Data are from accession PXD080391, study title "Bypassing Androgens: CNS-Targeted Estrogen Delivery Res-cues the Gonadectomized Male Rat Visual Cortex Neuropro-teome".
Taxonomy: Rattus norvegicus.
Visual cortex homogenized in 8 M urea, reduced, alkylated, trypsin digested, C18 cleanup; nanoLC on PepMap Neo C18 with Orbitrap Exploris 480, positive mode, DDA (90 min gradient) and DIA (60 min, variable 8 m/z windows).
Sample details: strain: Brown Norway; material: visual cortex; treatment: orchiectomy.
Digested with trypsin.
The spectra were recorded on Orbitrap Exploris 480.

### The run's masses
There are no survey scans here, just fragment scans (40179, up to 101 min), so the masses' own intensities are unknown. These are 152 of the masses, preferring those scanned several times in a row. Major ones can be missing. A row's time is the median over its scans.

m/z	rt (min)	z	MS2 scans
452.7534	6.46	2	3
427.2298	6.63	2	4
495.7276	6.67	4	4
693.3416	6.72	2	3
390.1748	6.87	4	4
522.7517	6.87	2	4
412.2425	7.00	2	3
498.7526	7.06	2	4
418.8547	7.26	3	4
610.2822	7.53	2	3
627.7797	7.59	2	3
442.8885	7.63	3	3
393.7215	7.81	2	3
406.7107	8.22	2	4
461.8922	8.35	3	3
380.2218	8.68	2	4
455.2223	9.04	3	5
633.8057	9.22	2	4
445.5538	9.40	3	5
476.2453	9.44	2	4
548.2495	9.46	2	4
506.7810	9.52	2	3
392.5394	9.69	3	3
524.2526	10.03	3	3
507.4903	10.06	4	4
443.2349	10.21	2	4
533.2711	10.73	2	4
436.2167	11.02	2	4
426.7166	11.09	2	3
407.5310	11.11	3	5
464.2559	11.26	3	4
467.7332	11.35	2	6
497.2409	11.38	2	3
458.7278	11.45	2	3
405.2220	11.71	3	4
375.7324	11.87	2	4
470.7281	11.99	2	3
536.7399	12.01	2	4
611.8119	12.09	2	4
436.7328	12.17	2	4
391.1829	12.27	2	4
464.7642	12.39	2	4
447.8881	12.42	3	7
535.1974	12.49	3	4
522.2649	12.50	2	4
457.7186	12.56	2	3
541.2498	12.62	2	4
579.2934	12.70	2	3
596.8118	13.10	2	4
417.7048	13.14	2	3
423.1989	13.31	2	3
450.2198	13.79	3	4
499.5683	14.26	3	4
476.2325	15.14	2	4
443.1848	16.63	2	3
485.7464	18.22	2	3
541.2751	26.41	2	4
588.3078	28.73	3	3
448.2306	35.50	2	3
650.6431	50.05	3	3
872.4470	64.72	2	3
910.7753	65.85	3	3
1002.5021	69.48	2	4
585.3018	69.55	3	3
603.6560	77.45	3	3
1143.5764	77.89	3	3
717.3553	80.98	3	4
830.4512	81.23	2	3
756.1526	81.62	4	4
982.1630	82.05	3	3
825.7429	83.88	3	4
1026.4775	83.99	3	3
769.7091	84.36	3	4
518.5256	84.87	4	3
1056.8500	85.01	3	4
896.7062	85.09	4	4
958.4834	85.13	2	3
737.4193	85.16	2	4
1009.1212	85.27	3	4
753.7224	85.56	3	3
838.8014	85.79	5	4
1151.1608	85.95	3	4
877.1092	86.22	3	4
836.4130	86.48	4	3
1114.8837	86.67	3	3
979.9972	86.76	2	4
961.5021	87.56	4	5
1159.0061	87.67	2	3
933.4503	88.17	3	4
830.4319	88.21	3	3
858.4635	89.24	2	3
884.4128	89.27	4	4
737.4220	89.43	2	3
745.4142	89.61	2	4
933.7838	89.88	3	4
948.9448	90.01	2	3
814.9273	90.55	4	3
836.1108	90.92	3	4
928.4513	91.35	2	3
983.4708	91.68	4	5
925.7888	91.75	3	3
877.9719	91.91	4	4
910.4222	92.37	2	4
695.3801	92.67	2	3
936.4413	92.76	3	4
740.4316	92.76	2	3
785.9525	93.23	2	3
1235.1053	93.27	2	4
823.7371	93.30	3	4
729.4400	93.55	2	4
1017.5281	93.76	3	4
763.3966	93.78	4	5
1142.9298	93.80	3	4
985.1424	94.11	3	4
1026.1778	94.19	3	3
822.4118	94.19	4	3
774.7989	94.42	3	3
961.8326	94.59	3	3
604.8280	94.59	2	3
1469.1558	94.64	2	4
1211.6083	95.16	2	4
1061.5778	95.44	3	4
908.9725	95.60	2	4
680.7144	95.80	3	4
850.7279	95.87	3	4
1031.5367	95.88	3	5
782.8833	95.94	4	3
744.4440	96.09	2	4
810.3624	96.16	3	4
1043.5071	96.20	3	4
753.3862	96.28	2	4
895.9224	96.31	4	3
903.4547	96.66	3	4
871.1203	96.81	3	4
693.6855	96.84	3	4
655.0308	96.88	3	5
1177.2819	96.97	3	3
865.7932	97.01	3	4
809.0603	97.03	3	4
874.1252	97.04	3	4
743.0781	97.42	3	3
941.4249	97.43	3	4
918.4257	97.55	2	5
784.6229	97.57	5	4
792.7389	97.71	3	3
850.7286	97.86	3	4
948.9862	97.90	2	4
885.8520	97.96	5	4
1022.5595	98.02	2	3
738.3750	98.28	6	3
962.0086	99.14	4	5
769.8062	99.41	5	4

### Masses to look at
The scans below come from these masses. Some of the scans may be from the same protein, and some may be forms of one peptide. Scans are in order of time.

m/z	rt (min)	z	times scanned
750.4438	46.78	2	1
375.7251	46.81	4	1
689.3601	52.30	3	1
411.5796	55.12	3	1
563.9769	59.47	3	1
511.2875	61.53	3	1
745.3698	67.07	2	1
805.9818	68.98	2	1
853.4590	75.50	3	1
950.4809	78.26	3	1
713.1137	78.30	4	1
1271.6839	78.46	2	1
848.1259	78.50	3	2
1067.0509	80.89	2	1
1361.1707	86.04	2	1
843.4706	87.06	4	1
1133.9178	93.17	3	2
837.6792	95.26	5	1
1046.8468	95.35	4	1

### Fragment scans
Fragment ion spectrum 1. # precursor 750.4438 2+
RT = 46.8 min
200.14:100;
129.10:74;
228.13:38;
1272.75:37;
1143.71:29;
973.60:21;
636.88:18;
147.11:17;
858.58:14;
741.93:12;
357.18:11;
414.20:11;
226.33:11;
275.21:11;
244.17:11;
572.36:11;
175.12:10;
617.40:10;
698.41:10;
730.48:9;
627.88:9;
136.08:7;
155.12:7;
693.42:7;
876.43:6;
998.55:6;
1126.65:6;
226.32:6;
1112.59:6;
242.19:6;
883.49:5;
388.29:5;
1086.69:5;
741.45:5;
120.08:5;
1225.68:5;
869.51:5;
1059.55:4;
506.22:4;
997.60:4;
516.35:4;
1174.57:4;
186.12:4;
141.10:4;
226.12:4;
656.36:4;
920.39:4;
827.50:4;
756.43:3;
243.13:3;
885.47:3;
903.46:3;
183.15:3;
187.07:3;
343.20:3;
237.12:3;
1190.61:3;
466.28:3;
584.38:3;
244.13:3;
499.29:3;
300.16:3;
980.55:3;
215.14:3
Peak assignments:
  129.10 y1-H2O
  147.11 y1
  187.07 int(EG)
  200.14 a2
  215.14 int(LT)
  228.13 b2
  242.19 int(KL)
  243.13 int(IE)
  244.13 int(DK)
  275.21 y2
  300.16 int(IEG)
  343.20 int(LTQ)
  357.18 b3
  388.29 y3
  414.20 b4
  516.35 y4
  572.36 y10++
  617.40 y5
  627.88 y11-H2O++
  636.88 y11++
  693.42 y12++
  730.48 y6
  741.45 precursor-H2O++
  741.93 precursor-NH3++
  858.58 y7
  883.49 b8
  973.60 y8
  1086.69 y9
  1112.59 b10
  1143.71 y10
  1225.68 b11
  1272.75 y11
Suggested sequence: NIEGIDKLTQLKK (0.99)
Protein: Protein phosphatase 1 regulatory subunit 7 (Ppp1r7, Q5HZV9)

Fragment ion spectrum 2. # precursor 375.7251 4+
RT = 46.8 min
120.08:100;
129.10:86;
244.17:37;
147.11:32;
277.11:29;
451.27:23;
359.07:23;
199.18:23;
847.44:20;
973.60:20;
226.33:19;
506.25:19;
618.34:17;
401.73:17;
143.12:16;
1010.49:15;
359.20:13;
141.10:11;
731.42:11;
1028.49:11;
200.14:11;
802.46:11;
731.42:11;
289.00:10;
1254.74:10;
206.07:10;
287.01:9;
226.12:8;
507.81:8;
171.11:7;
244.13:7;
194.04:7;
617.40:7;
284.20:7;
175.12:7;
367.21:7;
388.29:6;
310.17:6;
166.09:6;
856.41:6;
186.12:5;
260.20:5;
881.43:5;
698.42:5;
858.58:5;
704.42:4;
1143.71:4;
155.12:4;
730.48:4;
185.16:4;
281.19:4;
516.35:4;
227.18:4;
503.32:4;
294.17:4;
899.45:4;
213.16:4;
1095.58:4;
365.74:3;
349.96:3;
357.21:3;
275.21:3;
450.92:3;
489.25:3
Same neutral mass as scan 1, at another charge and at about the same time. Recurring here: that scan's y2, y3, y4, y5, y6, y7, y8 and y10.
Peak assignments:
  129.10 y1-H2O
  147.11 y1
  200.14 a2
  244.17 y6+++
  275.21 y2
  365.74 y6++
  388.29 y3
  516.35 y4
  617.40 y5
  730.48 y6
  858.58 y7
  973.60 y8
  1095.58 b10-NH3
  1143.71 y10
  1254.74 y11-H2O
Suggested sequence: NIEGIDKLTQLKK (0.99)
Protein: Protein phosphatase 1 regulatory subunit 7 (Ppp1r7, Q5HZV9)
Probably co-isolated: LIVALMKPSR, 3+, precursor 376.57. Ions: y1 175.12, b2 227.18, y3 359.20, y5 618.34, y6 731.42, y7 802.46

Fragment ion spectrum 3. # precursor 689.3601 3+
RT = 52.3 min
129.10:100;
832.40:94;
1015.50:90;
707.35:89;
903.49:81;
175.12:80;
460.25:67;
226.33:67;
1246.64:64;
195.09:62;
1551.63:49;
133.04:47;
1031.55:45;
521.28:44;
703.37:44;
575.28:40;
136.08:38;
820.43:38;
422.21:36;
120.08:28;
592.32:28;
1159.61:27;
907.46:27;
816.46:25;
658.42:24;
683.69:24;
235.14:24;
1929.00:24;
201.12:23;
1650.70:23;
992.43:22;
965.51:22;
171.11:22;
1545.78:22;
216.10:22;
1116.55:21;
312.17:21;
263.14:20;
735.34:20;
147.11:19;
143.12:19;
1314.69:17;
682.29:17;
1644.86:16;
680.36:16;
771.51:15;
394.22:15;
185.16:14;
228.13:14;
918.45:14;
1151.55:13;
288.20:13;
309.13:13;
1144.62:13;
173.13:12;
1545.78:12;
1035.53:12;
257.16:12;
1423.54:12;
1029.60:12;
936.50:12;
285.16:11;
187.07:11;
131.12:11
Peak assignments:
  143.12 int(GI-CO)
  171.11 int(GI)
  173.13 int(LS-CO)
  175.12 y1
  187.07 int(AD)
  195.09 b2
  201.12 int(LS)
  216.10 int(SQ)
  228.13 int(GGI)
  285.16 int(GGGI)
  309.13 b4
  394.22 a5
  422.21 b5
  460.25 y4
  521.28 b6
  575.28 y5
  592.32 b7
  680.36 y12++
  683.69 precursor-NH3+++
  703.37 y6
  707.35 b8
  816.46 y7
  820.43 b9
  903.49 y8
  907.46 b10
  936.50 y18++
  1031.55 y9
  1035.53 b11
  1159.61 y10
  1246.64 y11
  1545.78 y14
  1644.86 y15
  1929.00 y19
Suggested sequence: HGGGIVADLSQQSLKDGVER (0.99)
Protein: Protein phosphatase 1 regulatory subunit 7 (Ppp1r7, Q5HZV9)

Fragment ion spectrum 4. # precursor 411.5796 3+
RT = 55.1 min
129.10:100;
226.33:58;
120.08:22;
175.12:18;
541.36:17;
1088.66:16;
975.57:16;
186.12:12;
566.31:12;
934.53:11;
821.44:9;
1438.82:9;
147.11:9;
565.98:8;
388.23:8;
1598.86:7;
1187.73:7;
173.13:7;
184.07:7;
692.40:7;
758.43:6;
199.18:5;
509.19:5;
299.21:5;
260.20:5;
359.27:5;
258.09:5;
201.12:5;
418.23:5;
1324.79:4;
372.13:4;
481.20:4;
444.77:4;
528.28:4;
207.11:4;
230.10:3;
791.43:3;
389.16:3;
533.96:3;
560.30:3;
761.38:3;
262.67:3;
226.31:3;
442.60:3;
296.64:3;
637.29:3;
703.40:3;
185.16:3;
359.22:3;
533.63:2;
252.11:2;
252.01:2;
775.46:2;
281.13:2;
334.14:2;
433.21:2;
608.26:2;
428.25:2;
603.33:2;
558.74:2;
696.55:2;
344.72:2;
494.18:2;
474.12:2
Peak assignments:
  120.08 immonium F
  129.10 y1-H2O
  147.11 y1
  260.20 y2
  299.21 b3
  359.27 y3
  692.40 y6
  821.44 y7
  934.53 y8
Suggested sequence: IGKIEGFEVLK (0.90)
Protein: Protein phosphatase 1 regulatory subunit 7 (Ppp1r7, Q5HZV9)
Probably co-isolated: IIKPC[+57.0215]NHVLSLSFPIRR, 5+, precursor 410.84. Ions: y1 175.12, y4 541.36, y6 775.46, y8 975.57, y9 1088.66, y10 1187.73, y11 1324.79, y12 1438.82, y13 1598.86

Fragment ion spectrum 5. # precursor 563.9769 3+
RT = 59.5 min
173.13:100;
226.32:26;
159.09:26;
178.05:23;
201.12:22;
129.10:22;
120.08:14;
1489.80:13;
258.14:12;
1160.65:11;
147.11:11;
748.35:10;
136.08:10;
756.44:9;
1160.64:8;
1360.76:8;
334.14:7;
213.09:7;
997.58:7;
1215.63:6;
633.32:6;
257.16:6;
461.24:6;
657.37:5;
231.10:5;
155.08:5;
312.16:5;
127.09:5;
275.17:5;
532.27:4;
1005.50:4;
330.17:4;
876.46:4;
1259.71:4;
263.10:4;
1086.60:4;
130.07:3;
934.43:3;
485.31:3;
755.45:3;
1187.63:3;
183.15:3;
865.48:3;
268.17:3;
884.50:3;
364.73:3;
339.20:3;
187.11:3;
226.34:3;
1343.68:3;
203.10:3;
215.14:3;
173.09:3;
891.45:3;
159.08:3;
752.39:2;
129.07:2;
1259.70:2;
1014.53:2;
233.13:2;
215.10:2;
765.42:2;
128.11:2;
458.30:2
Peak assignments:
  129.10 y1-H2O
  136.08 immonium Y
  147.11 y1
  173.13 a2
  201.12 b2
  203.10 int(ET-CO)
  213.09 int(ET-H2O)
  231.10 int(ET)
  257.16 y2-H2O
  258.14 y2-NH3
  275.17 y2
  312.16 b3-H2O
  330.17 b3
  339.20 int(PLQ)
  485.31 y4
  755.45 y6
  884.50 y7
  997.58 y8
  1160.64 y9
  1259.71 y10
  1360.76 y11
  1489.80 y12
Suggested sequence: SLETVYLERNPLQK (0.99)
Protein: Protein phosphatase 1 regulatory subunit 7 (Ppp1r7, Q5HZV9)
Probably co-isolated: GPIKFNVWDTAGQEK, 3+, precursor 563.96. Ions: b2 155.08, b3 268.17, y4 461.24, y5 532.27, y6 633.32, b6 657.37, y7 748.35, b7 756.44, y8 934.43

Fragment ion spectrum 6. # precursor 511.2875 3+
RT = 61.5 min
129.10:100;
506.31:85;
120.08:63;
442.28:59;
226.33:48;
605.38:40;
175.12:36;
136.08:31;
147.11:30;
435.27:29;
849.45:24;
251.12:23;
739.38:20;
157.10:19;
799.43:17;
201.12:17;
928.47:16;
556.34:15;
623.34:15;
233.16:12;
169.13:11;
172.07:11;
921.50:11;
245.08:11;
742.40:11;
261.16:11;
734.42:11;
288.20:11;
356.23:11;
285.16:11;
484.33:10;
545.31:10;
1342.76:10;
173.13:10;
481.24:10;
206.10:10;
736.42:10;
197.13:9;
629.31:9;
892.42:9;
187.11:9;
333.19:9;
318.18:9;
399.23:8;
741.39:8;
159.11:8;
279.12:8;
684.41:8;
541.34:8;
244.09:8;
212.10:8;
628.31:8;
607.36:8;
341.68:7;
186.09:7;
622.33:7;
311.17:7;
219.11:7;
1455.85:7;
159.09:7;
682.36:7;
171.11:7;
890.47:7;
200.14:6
Peak assignments:
  120.08 immonium F
  129.10 y1-H2O
  147.11 y1
  157.10 a2
  200.14 y2-H2O
  201.12 y2-NH3
Suggested sequence: SPVAKDVDLEFLAK (0.60); else VAELEKINAEFLR (0.10)
Another sequence also explains some of the peaks.
Protein: Transitional endoplasmic reticulum ATPase (Vcp, P46462), if the peptide is right
Probably co-isolated: MFIFYGNK, 2+, precursor 510.25. Ions: b2 279.12, y3 318.18, y4 481.24, y5 628.31, y6 741.39

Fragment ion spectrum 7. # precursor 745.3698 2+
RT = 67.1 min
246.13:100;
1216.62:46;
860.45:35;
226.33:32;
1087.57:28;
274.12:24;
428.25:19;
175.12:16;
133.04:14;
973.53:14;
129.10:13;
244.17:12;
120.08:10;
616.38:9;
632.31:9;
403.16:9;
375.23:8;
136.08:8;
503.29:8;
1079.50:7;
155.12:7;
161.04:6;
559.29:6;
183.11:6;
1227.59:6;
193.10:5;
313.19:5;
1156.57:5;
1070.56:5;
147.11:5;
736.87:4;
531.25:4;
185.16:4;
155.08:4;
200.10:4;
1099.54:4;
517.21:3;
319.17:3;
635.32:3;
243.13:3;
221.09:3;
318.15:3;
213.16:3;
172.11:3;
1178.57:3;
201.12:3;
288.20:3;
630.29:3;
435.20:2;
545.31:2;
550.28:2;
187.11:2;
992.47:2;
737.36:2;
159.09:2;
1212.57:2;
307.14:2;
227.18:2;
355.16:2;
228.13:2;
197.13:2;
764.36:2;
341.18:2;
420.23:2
Peak assignments:
  133.04 a1
  175.12 y1
  183.11 int(SL-H2O)
  201.12 int(SL)
  228.13 int(NL)
  243.13 int(IE)
  246.13 a2
  274.12 b2
  288.20 y2
  375.23 y3
  403.16 b3
  503.29 y4
  517.21 b4
  616.38 y5
  630.29 b5
  860.45 y7
  973.53 y8
  1087.57 y9
  1216.62 y10
Suggested sequence: C[+57.0215]IENLDELQSLR (0.99)
Protein: Protein phosphatase 1 regulatory subunit 7 (Ppp1r7, Q5HZV9)

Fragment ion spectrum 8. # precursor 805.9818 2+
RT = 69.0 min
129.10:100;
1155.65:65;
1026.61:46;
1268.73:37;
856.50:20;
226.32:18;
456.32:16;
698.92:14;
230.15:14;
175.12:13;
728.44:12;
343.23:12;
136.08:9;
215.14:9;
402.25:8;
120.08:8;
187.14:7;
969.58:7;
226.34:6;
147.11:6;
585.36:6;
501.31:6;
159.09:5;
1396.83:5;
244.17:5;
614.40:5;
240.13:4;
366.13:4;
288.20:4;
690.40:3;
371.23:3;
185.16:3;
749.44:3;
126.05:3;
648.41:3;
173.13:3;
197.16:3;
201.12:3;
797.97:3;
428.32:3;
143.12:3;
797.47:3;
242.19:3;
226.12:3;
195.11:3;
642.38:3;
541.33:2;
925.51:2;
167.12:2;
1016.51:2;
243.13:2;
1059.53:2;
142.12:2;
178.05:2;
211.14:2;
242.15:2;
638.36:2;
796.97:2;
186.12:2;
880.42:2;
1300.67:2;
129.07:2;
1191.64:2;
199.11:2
Peak assignments:
  175.12 y1
  187.14 a2
  215.14 b2
  230.15 int(TK)
  242.15 int(LQ)
  242.19 int(KI)
  243.13 int(IE)
  288.20 y2
  343.23 b3
  371.23 int(KIE)
  402.25 y3
  428.32 a4
  456.32 b4
  501.31 y4
  585.36 b5
  614.40 y5
  642.38 b6
  690.40 y12-NH3++
  698.92 y12++
  728.44 y6
  749.44 y13++
  796.97 precursor-H2O++
  797.47 precursor-NH3++
  797.97 precursor-NH3++ M+1
  856.50 y7
  969.58 y8
  1026.61 y9
  1155.65 y10
  1268.73 y11
  1396.83 y12
Suggested sequence: LTKIEGLQNLVNLR (0.99)
Protein: Protein phosphatase 1 regulatory subunit 7 (Ppp1r7, Q5HZV9)

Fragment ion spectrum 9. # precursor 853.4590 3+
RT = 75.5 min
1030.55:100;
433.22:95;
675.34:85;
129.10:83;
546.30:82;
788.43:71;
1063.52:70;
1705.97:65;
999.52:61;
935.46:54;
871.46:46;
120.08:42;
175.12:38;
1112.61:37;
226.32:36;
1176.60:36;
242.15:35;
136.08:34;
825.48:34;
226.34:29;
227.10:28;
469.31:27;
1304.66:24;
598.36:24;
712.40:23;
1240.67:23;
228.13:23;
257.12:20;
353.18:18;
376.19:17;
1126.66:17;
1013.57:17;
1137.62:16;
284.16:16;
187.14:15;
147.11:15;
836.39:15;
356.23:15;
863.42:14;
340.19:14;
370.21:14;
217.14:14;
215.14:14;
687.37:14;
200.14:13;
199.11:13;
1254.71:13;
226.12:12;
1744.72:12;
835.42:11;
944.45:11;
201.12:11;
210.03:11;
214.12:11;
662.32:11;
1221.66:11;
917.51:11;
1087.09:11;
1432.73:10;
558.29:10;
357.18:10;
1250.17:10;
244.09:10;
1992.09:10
Peak assignments:
  175.12 y1
  187.14 int(TL-CO)
  200.14 a2
  201.12 int(IS)
  215.14 int(TL)
  228.13 b2
  242.15 int(LQ)
  244.09 int(EN)
  257.12 int(QQ)
  356.23 b3
  357.18 int(IEN)
  370.21 int(LQQ)
  376.19 y3
  433.22 y4
  469.31 b4
  546.30 y5
  598.36 b5
  675.34 y6
  712.40 b6
  788.43 y7
  825.48 b7
  871.46 y8-CH4SO
  935.46 y8
  999.52 y9-CH4SO
  1013.57 b9
  1063.52 y9
  1112.61 y10-CH4SO
  1126.66 b10
  1176.60 y10
  1240.67 y11-CH4SO
  1254.71 b11
  1304.66 y11
  1432.73 y12
Suggested sequence: INKIENISTLQQLQM[+15.9949]LELGSNR (0.99)
Protein: Protein phosphatase 1 regulatory subunit 7 (Ppp1r7, Q5HZV9)

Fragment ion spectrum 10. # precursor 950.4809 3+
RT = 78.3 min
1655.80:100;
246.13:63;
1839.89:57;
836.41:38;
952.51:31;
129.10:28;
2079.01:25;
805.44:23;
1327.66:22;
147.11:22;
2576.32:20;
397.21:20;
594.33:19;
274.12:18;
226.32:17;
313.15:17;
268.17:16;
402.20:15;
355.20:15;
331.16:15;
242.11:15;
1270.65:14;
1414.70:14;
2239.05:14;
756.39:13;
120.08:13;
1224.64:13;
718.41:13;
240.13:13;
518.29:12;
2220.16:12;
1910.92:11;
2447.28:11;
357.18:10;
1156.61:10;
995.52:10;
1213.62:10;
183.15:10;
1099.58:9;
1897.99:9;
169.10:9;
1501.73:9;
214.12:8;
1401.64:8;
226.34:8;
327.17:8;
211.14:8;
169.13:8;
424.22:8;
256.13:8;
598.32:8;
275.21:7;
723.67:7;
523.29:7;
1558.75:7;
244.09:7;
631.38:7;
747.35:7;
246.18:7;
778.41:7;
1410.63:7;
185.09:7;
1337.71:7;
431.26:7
Against scan 7, the neutral mass is about 1359.70 Da heavier. Shared peaks include scan 7's b2. Moved by the same mass: that scan's y7 to 2220.16 (y18 here), y9 to 2447.28 (y20 here), y10 to 2576.32 (y21 here).
Peak assignments:
  129.10 y1-H2O
  147.11 y1
  246.13 a2
  274.12 b2
  275.21 y2
  2220.16 y18
  2447.28 y20
  2576.32 y21
Suggested sequence: C[+57.0215]IENLDELQSLRELDLYDNQIKK (0.60)
Protein: Protein phosphatase 1 regulatory subunit 7 (Ppp1r7, Q5HZV9), if the peptide is right

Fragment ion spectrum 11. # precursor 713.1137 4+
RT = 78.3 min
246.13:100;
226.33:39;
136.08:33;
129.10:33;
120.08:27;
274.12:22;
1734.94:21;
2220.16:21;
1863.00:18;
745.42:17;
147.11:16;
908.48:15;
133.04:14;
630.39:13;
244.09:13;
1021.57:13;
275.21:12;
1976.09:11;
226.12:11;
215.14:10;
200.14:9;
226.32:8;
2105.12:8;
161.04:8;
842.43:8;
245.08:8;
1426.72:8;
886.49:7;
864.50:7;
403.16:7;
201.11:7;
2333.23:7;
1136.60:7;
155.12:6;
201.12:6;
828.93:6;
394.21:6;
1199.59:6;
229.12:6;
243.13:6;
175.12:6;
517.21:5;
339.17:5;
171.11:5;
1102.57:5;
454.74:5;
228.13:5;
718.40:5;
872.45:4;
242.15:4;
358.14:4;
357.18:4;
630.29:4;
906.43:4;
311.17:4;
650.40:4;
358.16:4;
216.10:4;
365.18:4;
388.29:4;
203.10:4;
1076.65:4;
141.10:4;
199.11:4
Against scan 7, this peptide measures about 1359.70 Da heavier. The peaks in common include that scan's b2, b3, b4 and b5. Shifted by that mass: that scan's y3 to 1734.94 (y14 here), y4 to 1863.00 (y15 here), y5 to 1976.09 (y16 here), y7 to 2220.16 (y18 here), y8 to 2333.23 (y19 here).
Peak assignments:
  129.10 y1-H2O
  133.04 a1
  136.08 immonium Y
  147.11 y1
  200.14 int(NL-CO)
  201.12 int(SL)
  215.14 int(IE-CO)
  216.10 int(QS)
  228.13 int(NL)
  229.12 int(LD)
  242.15 int(LQ)
  243.13 int(IE)
  244.09 int(EN)
  245.08 int(DE)
  246.13 a2
  274.12 b2
  275.21 y2
  339.17 int(IEN-H2O)
  357.18 int(IEN)
  358.14 int(DNQ)
  358.16 int(LDE)
  388.29 y3
  403.16 b3
  454.74 y7++
  517.21 b4
  630.29 b5
  630.39 y5
  745.42 y6
  906.43 b15-NH3++
  908.48 y7
  1021.57 y8
  1136.60 y9
  1734.94 y14
  1863.00 y15
  1976.09 y16
  2105.12 y17
  2220.16 y18
  2333.23 y19
Suggested sequence: C[+57.0215]IENLDELQSLRELDLYDNQIKK (0.99)
Protein: Protein phosphatase 1 regulatory subunit 7 (Ppp1r7, Q5HZV9)

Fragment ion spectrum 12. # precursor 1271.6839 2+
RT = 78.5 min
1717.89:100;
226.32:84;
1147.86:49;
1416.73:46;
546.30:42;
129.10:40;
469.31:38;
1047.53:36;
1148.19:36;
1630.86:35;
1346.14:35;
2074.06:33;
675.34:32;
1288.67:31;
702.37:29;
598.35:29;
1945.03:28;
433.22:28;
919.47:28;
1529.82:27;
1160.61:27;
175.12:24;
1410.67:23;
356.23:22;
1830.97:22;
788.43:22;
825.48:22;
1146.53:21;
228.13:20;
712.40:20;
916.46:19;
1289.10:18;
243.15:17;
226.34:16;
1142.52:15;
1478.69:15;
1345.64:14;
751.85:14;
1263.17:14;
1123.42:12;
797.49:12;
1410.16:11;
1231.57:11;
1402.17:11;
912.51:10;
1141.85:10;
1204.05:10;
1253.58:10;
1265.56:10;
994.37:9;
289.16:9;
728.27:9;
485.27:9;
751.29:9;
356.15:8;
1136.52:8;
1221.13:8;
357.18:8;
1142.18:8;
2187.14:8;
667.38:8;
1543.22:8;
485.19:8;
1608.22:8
Compared with scan 9, this peptide measures about 16.00 Da lighter. Shared peaks include that scan's b5, b6, b7, y1, y4, y5, y6 and y7. Moved by the same mass: scan 9's y8 to 919.47, y9 to 1047.53, y10 to 1160.61, y11 to 1288.67, y12 to 1416.73.
Peak assignments:
  175.12 y1
  228.13 b2
  243.15 int(NK)
  289.16 y2
  356.23 b3
  357.18 int(IEN)
  433.22 y4
  469.31 b4
  485.27 int(NKIE)
  546.30 y5
  598.35 b5
  675.34 y6
  712.40 b6
  788.43 y7
  797.49 a7
  825.48 b7
  912.51 b8
  919.47 y8
  1047.53 y9
  1160.61 y10
  1263.17 precursor-NH3++
  1288.67 y11
  1416.73 y12
  1529.82 y13
  1630.86 y14
  1717.89 y15
  1830.97 y16
  1945.03 y17
  2074.06 y18
  2187.14 y19
Suggested sequence: INKIENISTLQQLQMLELGSNR (0.99)
Protein: Protein phosphatase 1 regulatory subunit 7 (Ppp1r7, Q5HZV9)

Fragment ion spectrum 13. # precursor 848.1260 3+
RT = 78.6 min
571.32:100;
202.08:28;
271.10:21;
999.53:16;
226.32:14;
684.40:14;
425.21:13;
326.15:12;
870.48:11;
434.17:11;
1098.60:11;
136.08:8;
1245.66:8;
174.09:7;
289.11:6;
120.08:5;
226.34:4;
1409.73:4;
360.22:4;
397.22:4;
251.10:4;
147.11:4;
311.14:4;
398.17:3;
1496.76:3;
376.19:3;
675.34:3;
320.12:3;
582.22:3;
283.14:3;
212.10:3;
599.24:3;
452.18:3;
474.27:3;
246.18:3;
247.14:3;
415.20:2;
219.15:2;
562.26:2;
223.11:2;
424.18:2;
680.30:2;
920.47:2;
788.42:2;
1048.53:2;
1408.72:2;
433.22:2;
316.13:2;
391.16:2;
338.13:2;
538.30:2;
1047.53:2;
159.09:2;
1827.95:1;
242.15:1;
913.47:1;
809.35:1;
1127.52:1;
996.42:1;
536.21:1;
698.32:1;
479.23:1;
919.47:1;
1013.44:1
Same neutral mass as scan 12, in a different charge state and at about the same time. Shared peaks include that scan's y4, y6, y7, y8 and y9.
Peak assignments:
  433.22 y4
  675.34 y6
  788.42 y7
  919.47 y8
  1047.53 y9
  1048.53 y9 M+1
Suggested sequence: INKIENISTLQQLQMLELGSNR (0.90)
Protein: Protein phosphatase 1 regulatory subunit 7 (Ppp1r7, Q5HZV9)
Probably co-isolated: NSSYFVEWIPNNVK, 2+, precursor 848.92. Ions: y1 147.11, b2 202.08, y2 246.18, b3 289.11, y3 360.22, b4 452.18, y4 474.27, y5 571.32, b5 599.24, y6 684.40, b6 698.32, y7 870.48, y8 999.53, b8 1013.44, y9 1098.60, y10 1245.66, y11 1408.72

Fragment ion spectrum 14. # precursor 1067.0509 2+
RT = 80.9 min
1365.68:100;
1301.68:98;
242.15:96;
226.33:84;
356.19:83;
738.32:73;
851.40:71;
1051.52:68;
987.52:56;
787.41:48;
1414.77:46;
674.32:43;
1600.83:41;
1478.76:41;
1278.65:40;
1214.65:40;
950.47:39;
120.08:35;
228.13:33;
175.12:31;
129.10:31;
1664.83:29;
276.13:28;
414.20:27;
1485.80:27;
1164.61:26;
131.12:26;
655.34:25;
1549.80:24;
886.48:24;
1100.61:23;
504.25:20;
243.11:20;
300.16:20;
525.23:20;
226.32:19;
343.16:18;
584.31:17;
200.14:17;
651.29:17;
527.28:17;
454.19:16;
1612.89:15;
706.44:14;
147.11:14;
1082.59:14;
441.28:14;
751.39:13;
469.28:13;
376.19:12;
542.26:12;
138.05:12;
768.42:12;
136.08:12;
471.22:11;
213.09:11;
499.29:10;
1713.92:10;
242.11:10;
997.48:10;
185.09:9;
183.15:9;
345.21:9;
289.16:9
Peak assignments:
  175.12 y1
  200.14 int(NL-CO)
  228.13 int(NL)
  242.15 b2
  243.11 int(QN)
  289.16 y2
  300.16 int(LDA)
  343.16 int(NLD)
  356.19 b3
  376.19 y3
  414.20 int(NLDA)
  441.28 a4
  469.28 b4
  471.22 int(QNLD)
  504.25 y4
  584.31 b5
  651.29 y5
  655.34 b6
  674.32 y6-CH4SO
  738.32 y6
  751.39 b7-NH3
  768.42 b7
  787.41 y7-CH4SO
  851.40 y7
  886.48 y8-CH4SO
  950.47 y8
  987.52 y9-CH4SO
  1051.52 y9
  1082.59 b10
  1100.61 y10-CH4SO
  1164.61 y10
  1214.65 y11-CH4SO
  1278.65 y11
  1301.68 y12-CH4SO
  1365.68 y12
  1414.77 y13-CH4SO
  1478.76 y13
  1485.80 y14-CH4SO
  1549.80 y14
  1600.83 y15-CH4SO
  1664.83 y15
  1713.92 y16-CH4SO
Suggested sequence: LQNLDALSNLTVLSM[+15.9949]QSNR (0.99)
Protein: Protein phosphatase 1 regulatory subunit 7 (Ppp1r7, Q5HZV9)

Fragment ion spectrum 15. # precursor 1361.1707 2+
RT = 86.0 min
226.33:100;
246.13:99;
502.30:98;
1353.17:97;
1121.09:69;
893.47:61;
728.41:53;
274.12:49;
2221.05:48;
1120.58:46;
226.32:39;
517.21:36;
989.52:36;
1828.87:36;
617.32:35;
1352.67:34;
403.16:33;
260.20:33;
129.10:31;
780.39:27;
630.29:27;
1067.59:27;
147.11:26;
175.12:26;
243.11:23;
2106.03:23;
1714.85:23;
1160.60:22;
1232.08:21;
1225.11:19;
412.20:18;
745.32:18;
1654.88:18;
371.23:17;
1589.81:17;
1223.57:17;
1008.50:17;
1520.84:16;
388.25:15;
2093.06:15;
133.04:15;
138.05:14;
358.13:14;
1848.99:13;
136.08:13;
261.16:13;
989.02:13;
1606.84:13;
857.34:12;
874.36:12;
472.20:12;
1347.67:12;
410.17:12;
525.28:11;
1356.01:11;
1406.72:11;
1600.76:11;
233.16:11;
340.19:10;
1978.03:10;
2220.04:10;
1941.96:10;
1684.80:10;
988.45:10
Compared with scan 11, this peptide measures about 128.10 Da lighter. The peaks in common include that scan's b2, b3, b4, b5 and y1. Shifted by that mass: scan 11's y3 to 260.20 (y2 here), y5 to 502.30 (y4 here), y6 to 617.32 (y5 here), y7 to 780.39 (y6 here), y8 to 893.47 (y7 here).
Peak assignments:
  129.10 y1-H2O
  133.04 a1
  136.08 immonium Y
  147.11 y1
  243.11 int(NQ)
  246.13 a2
  260.20 y2
  274.12 b2
  358.13 int(DNQ)
  371.23 y3-NH3
  388.25 y3
  403.16 b3
  472.20 int(ENLD)
  502.30 y4
  517.21 b4
  617.32 y5
  630.29 b5
  745.32 b6
  780.39 y6
  857.34 b7-NH3
  874.36 b7
  893.47 y7
  989.02 y16++
  1008.50 y8
  1352.67 precursor-NH3++
  1353.17 precursor-NH3++ M+1
  1406.72 y11
  1589.81 y13-NH3
  1600.76 b13
  1606.84 y13
  1828.87 b15
  1941.96 b16
  2220.04 b18
Suggested sequence: C[+57.0215]IENLDELQSLRELDLYDNQIK (0.99)
Protein: Protein phosphatase 1 regulatory subunit 7 (Ppp1r7, Q5HZV9)

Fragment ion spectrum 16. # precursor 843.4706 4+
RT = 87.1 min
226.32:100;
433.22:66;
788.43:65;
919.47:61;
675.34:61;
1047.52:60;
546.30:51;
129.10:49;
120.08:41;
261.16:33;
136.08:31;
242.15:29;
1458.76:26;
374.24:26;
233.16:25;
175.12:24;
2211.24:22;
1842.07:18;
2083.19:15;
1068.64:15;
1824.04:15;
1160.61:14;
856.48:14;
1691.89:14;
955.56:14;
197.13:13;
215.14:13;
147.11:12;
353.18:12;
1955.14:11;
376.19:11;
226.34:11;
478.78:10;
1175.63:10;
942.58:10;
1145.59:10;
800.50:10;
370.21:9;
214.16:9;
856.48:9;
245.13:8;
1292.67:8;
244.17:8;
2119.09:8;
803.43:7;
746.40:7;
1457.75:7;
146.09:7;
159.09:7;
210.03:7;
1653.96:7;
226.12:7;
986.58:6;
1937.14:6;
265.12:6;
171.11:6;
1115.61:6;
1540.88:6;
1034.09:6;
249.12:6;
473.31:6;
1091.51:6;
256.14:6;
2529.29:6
Against scan 13, this peptide measures about 828.50 Da heavier. Recurring here: that scan's y4, y6, y7, y8 and y9.
Peak assignments:
  120.08 immonium F
  175.12 y1
  197.13 int(TL-H2O)
  214.16 int(LQ-CO)
  215.14 int(TL)
  233.16 a2
  242.15 int(LQ)
  245.13 int(ML)
  261.16 b2
  370.21 int(LQQ)
  374.24 b3
  376.19 y3
  433.22 y4
  473.31 b4
  546.30 y5
  675.34 y6
  788.43 y7
  919.47 y8
  942.58 b8
  1047.52 y9
  1160.61 y10
  1540.88 b13
  1653.96 b14
  1824.04 b16-H2O
  1955.14 b17
  2083.19 b18
  2211.24 b19
Suggested sequence: LFLVNNKINKIENISTLQQLQMLELGSNR (0.99)
Protein: Protein phosphatase 1 regulatory subunit 7 (Ppp1r7, Q5HZV9)
Probably co-isolated: IGLIHGHQVIPWGDMASLALLQR, 3+, precursor 842.47. Ions: b2 171.11, y7 800.50, b8 856.48, b10 1068.64, y13 1457.75

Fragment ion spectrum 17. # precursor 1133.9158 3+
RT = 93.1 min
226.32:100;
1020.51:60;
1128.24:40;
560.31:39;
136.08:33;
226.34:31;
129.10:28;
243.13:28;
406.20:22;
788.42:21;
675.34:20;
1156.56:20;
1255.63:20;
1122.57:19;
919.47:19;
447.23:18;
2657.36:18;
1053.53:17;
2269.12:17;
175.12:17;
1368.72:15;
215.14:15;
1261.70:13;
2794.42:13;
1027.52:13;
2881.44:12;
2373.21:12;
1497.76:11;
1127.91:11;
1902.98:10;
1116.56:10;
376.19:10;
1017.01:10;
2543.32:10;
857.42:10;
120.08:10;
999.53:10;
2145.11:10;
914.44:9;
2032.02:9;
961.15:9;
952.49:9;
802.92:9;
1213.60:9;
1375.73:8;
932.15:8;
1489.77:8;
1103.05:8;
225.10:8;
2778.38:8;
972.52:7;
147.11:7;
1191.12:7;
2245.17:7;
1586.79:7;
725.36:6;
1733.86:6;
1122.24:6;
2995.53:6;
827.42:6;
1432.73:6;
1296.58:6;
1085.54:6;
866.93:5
Peak assignments:
  136.08 immonium Y
  175.12 y1
  215.14 a2
  225.10 int(SH)
  243.13 b2
  376.19 y3
  406.20 b3
  447.23 y4
  560.31 y5
  675.34 y6
  725.36 b6-H2O
  788.42 y7
  857.42 b7
  866.93 y15++
  914.44 b8
  919.47 y8
  999.53 a9
  1020.51 y9
  1027.52 b9
  1116.56 y10-NH3
  1127.91 precursor-H2O+++
  1128.24 precursor-NH3+++
  1156.56 b10
  1255.63 b11
  1261.70 y11
  1368.72 b12
  1375.73 y12
  1432.73 y26-NH3++
  1489.77 y13
  1497.76 b13
  1586.79 y14-NH3
  1902.98 y17
  2032.02 y18
  2145.11 y19
  2373.21 y21
  2543.32 y23
  2657.36 y24
  2794.42 y25
  2881.44 y26
Suggested sequence: ELYLSHNGIEVIEGLENNNKLTMLDIASNR (0.98)
Protein: Protein phosphatase 1 regulatory subunit 7 (Ppp1r7, Q5HZV9)

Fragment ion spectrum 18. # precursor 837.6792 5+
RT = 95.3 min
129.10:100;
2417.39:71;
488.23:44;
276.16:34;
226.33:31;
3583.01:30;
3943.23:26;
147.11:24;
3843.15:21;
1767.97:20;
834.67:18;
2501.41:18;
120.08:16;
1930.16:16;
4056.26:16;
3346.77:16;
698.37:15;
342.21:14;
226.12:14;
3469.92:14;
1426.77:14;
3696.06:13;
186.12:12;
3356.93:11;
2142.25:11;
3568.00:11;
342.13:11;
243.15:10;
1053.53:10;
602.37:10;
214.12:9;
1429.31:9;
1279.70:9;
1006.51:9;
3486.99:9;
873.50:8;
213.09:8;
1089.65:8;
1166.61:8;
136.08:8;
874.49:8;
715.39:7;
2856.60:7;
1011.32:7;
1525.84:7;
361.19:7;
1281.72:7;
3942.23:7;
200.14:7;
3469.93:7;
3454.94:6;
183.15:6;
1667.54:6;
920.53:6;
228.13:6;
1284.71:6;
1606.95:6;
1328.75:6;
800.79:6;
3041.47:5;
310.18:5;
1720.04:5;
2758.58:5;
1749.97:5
Peak assignments:
  120.08 immonium F
  129.10 y1-H2O
  136.08 immonium Y
  147.11 y1
  186.12 int(NV-CO)
  213.09 int(PD)
  214.12 int(NV)
  226.12 b2-NH3
  243.15 b2
  276.16 y2
  342.13 int(PDE)
  342.21 b3
  361.19 int(NVF)
  488.23 y4
  602.37 b5
  698.37 y6
  1281.72 y34+++
  1328.75 y11
  1426.77 b13
  1749.97 b16-H2O
  1767.97 b16
  2417.39 y21
  2758.58 y24
  2856.60 b26
  3469.92 y31
  3486.99 b31
  3583.01 y32
  3696.06 y33
  3843.15 y34
  3942.23 y35
  3943.23 y35 M+1
  4056.26 y36
Suggested sequence: KNVFIIGATNRPDIIDPAILRPGRLDQLIYIPLPDEK (0.90)
Protein: Transitional endoplasmic reticulum ATPase (Vcp, P46462)

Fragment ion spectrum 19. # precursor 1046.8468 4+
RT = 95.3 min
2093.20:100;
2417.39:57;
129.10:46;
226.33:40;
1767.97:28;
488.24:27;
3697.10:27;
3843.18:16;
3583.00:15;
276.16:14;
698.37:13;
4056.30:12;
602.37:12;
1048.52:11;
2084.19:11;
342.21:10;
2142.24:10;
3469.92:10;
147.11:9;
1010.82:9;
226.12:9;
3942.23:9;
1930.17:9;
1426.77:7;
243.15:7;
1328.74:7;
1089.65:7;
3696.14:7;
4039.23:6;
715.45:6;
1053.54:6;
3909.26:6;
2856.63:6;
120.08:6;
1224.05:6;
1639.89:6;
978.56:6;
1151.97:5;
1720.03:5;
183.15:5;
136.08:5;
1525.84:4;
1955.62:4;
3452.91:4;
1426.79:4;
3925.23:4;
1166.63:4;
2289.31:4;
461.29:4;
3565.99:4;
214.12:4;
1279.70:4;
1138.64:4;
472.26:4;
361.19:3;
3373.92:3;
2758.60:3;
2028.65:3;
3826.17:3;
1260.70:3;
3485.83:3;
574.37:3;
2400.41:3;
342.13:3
The same neutral mass as scan 18, in a different charge state and at about the same time. The peaks in common include that scan's y11, y21, y24, y31, y32, y34, y35 and y36.
Peak assignments:
  120.08 immonium F
  129.10 y1-H2O
  136.08 immonium Y
  147.11 y1
  214.12 int(NV)
  226.12 b2-NH3
  243.15 b2
  276.16 y2
  342.13 int(PDE)
  342.21 b3
  361.19 int(NVF)
  472.26 b4-NH3
  488.24 y4
  574.37 a5
  602.37 b5
  698.37 y6
  715.45 b6
  1328.74 y11
  1426.79 b13
  1767.97 b16
  2028.65 y36++
  2417.39 y21
  2758.60 y24
  2856.63 b26
  3373.92 b30
  3452.91 y31-NH3
  3469.92 y31
  3583.00 y32
  3697.10 b33
  3826.17 y34-NH3
  3843.18 y34
  3909.26 b35
  3925.23 y35-NH3
  3942.23 y35
  4039.23 y36-NH3
  4056.30 y36
Suggested sequence: KNVFIIGATNRPDIIDPAILRPGRLDQLIYIPLPDEK (0.90)
Protein: Transitional endoplasmic reticulum ATPase (Vcp, P46462)

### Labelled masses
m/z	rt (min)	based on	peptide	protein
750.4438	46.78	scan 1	NIEGIDKLTQLKK	Ppp1r7
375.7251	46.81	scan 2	NIEGIDKLTQLKK	Ppp1r7
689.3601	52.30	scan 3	HGGGIVADLSQQSLKDGVER	Ppp1r7
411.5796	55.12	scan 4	IGKIEGFEVLK	Ppp1r7
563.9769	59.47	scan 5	SLETVYLERNPLQK	Ppp1r7
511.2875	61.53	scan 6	SPVAKDVDLEFLAK (uncertain)	Vcp, if the peptide is right
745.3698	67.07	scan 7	C[+57.0215]IENLDELQSLR	Ppp1r7
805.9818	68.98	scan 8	LTKIEGLQNLVNLR	Ppp1r7
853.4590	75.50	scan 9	INKIENISTLQQLQM[+15.9949]LELGSNR	Ppp1r7
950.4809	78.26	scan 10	C[+57.0215]IENLDELQSLRELDLYDNQIKK (uncertain)	Ppp1r7, if the peptide is right
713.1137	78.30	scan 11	C[+57.0215]IENLDELQSLRELDLYDNQIKK	Ppp1r7
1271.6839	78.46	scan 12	INKIENISTLQQLQMLELGSNR	Ppp1r7
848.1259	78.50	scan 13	INKIENISTLQQLQMLELGSNR	Ppp1r7
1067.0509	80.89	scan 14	LQNLDALSNLTVLSM[+15.9949]QSNR	Ppp1r7
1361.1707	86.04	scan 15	C[+57.0215]IENLDELQSLRELDLYDNQIK	Ppp1r7
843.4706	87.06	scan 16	LFLVNNKINKIENISTLQQLQMLELGSNR	Ppp1r7
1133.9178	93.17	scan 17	ELYLSHNGIEVIEGLENNNKLTMLDIASNR	Ppp1r7
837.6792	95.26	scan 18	KNVFIIGATNRPDIIDPAILRPGRLDQLIYIPLPDEK	Vcp
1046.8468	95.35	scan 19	KNVFIIGATNRPDIIDPAILRPGRLDQLIYIPLPDEK	Vcp

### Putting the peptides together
- Scans 1, 2, 3, 4, 5, 7, 8, 9, 11, 12, 13, 14, 15, 16 and 17: 12 peptides of Protein phosphatase 1 regulatory subunit 7 (Ppp1r7, Q5HZV9). These scans cover residues 35-54, 88-98, 112-134, 156-197, 223-285 and 322-335 of its 360 residues. Scan 10 may belong here too.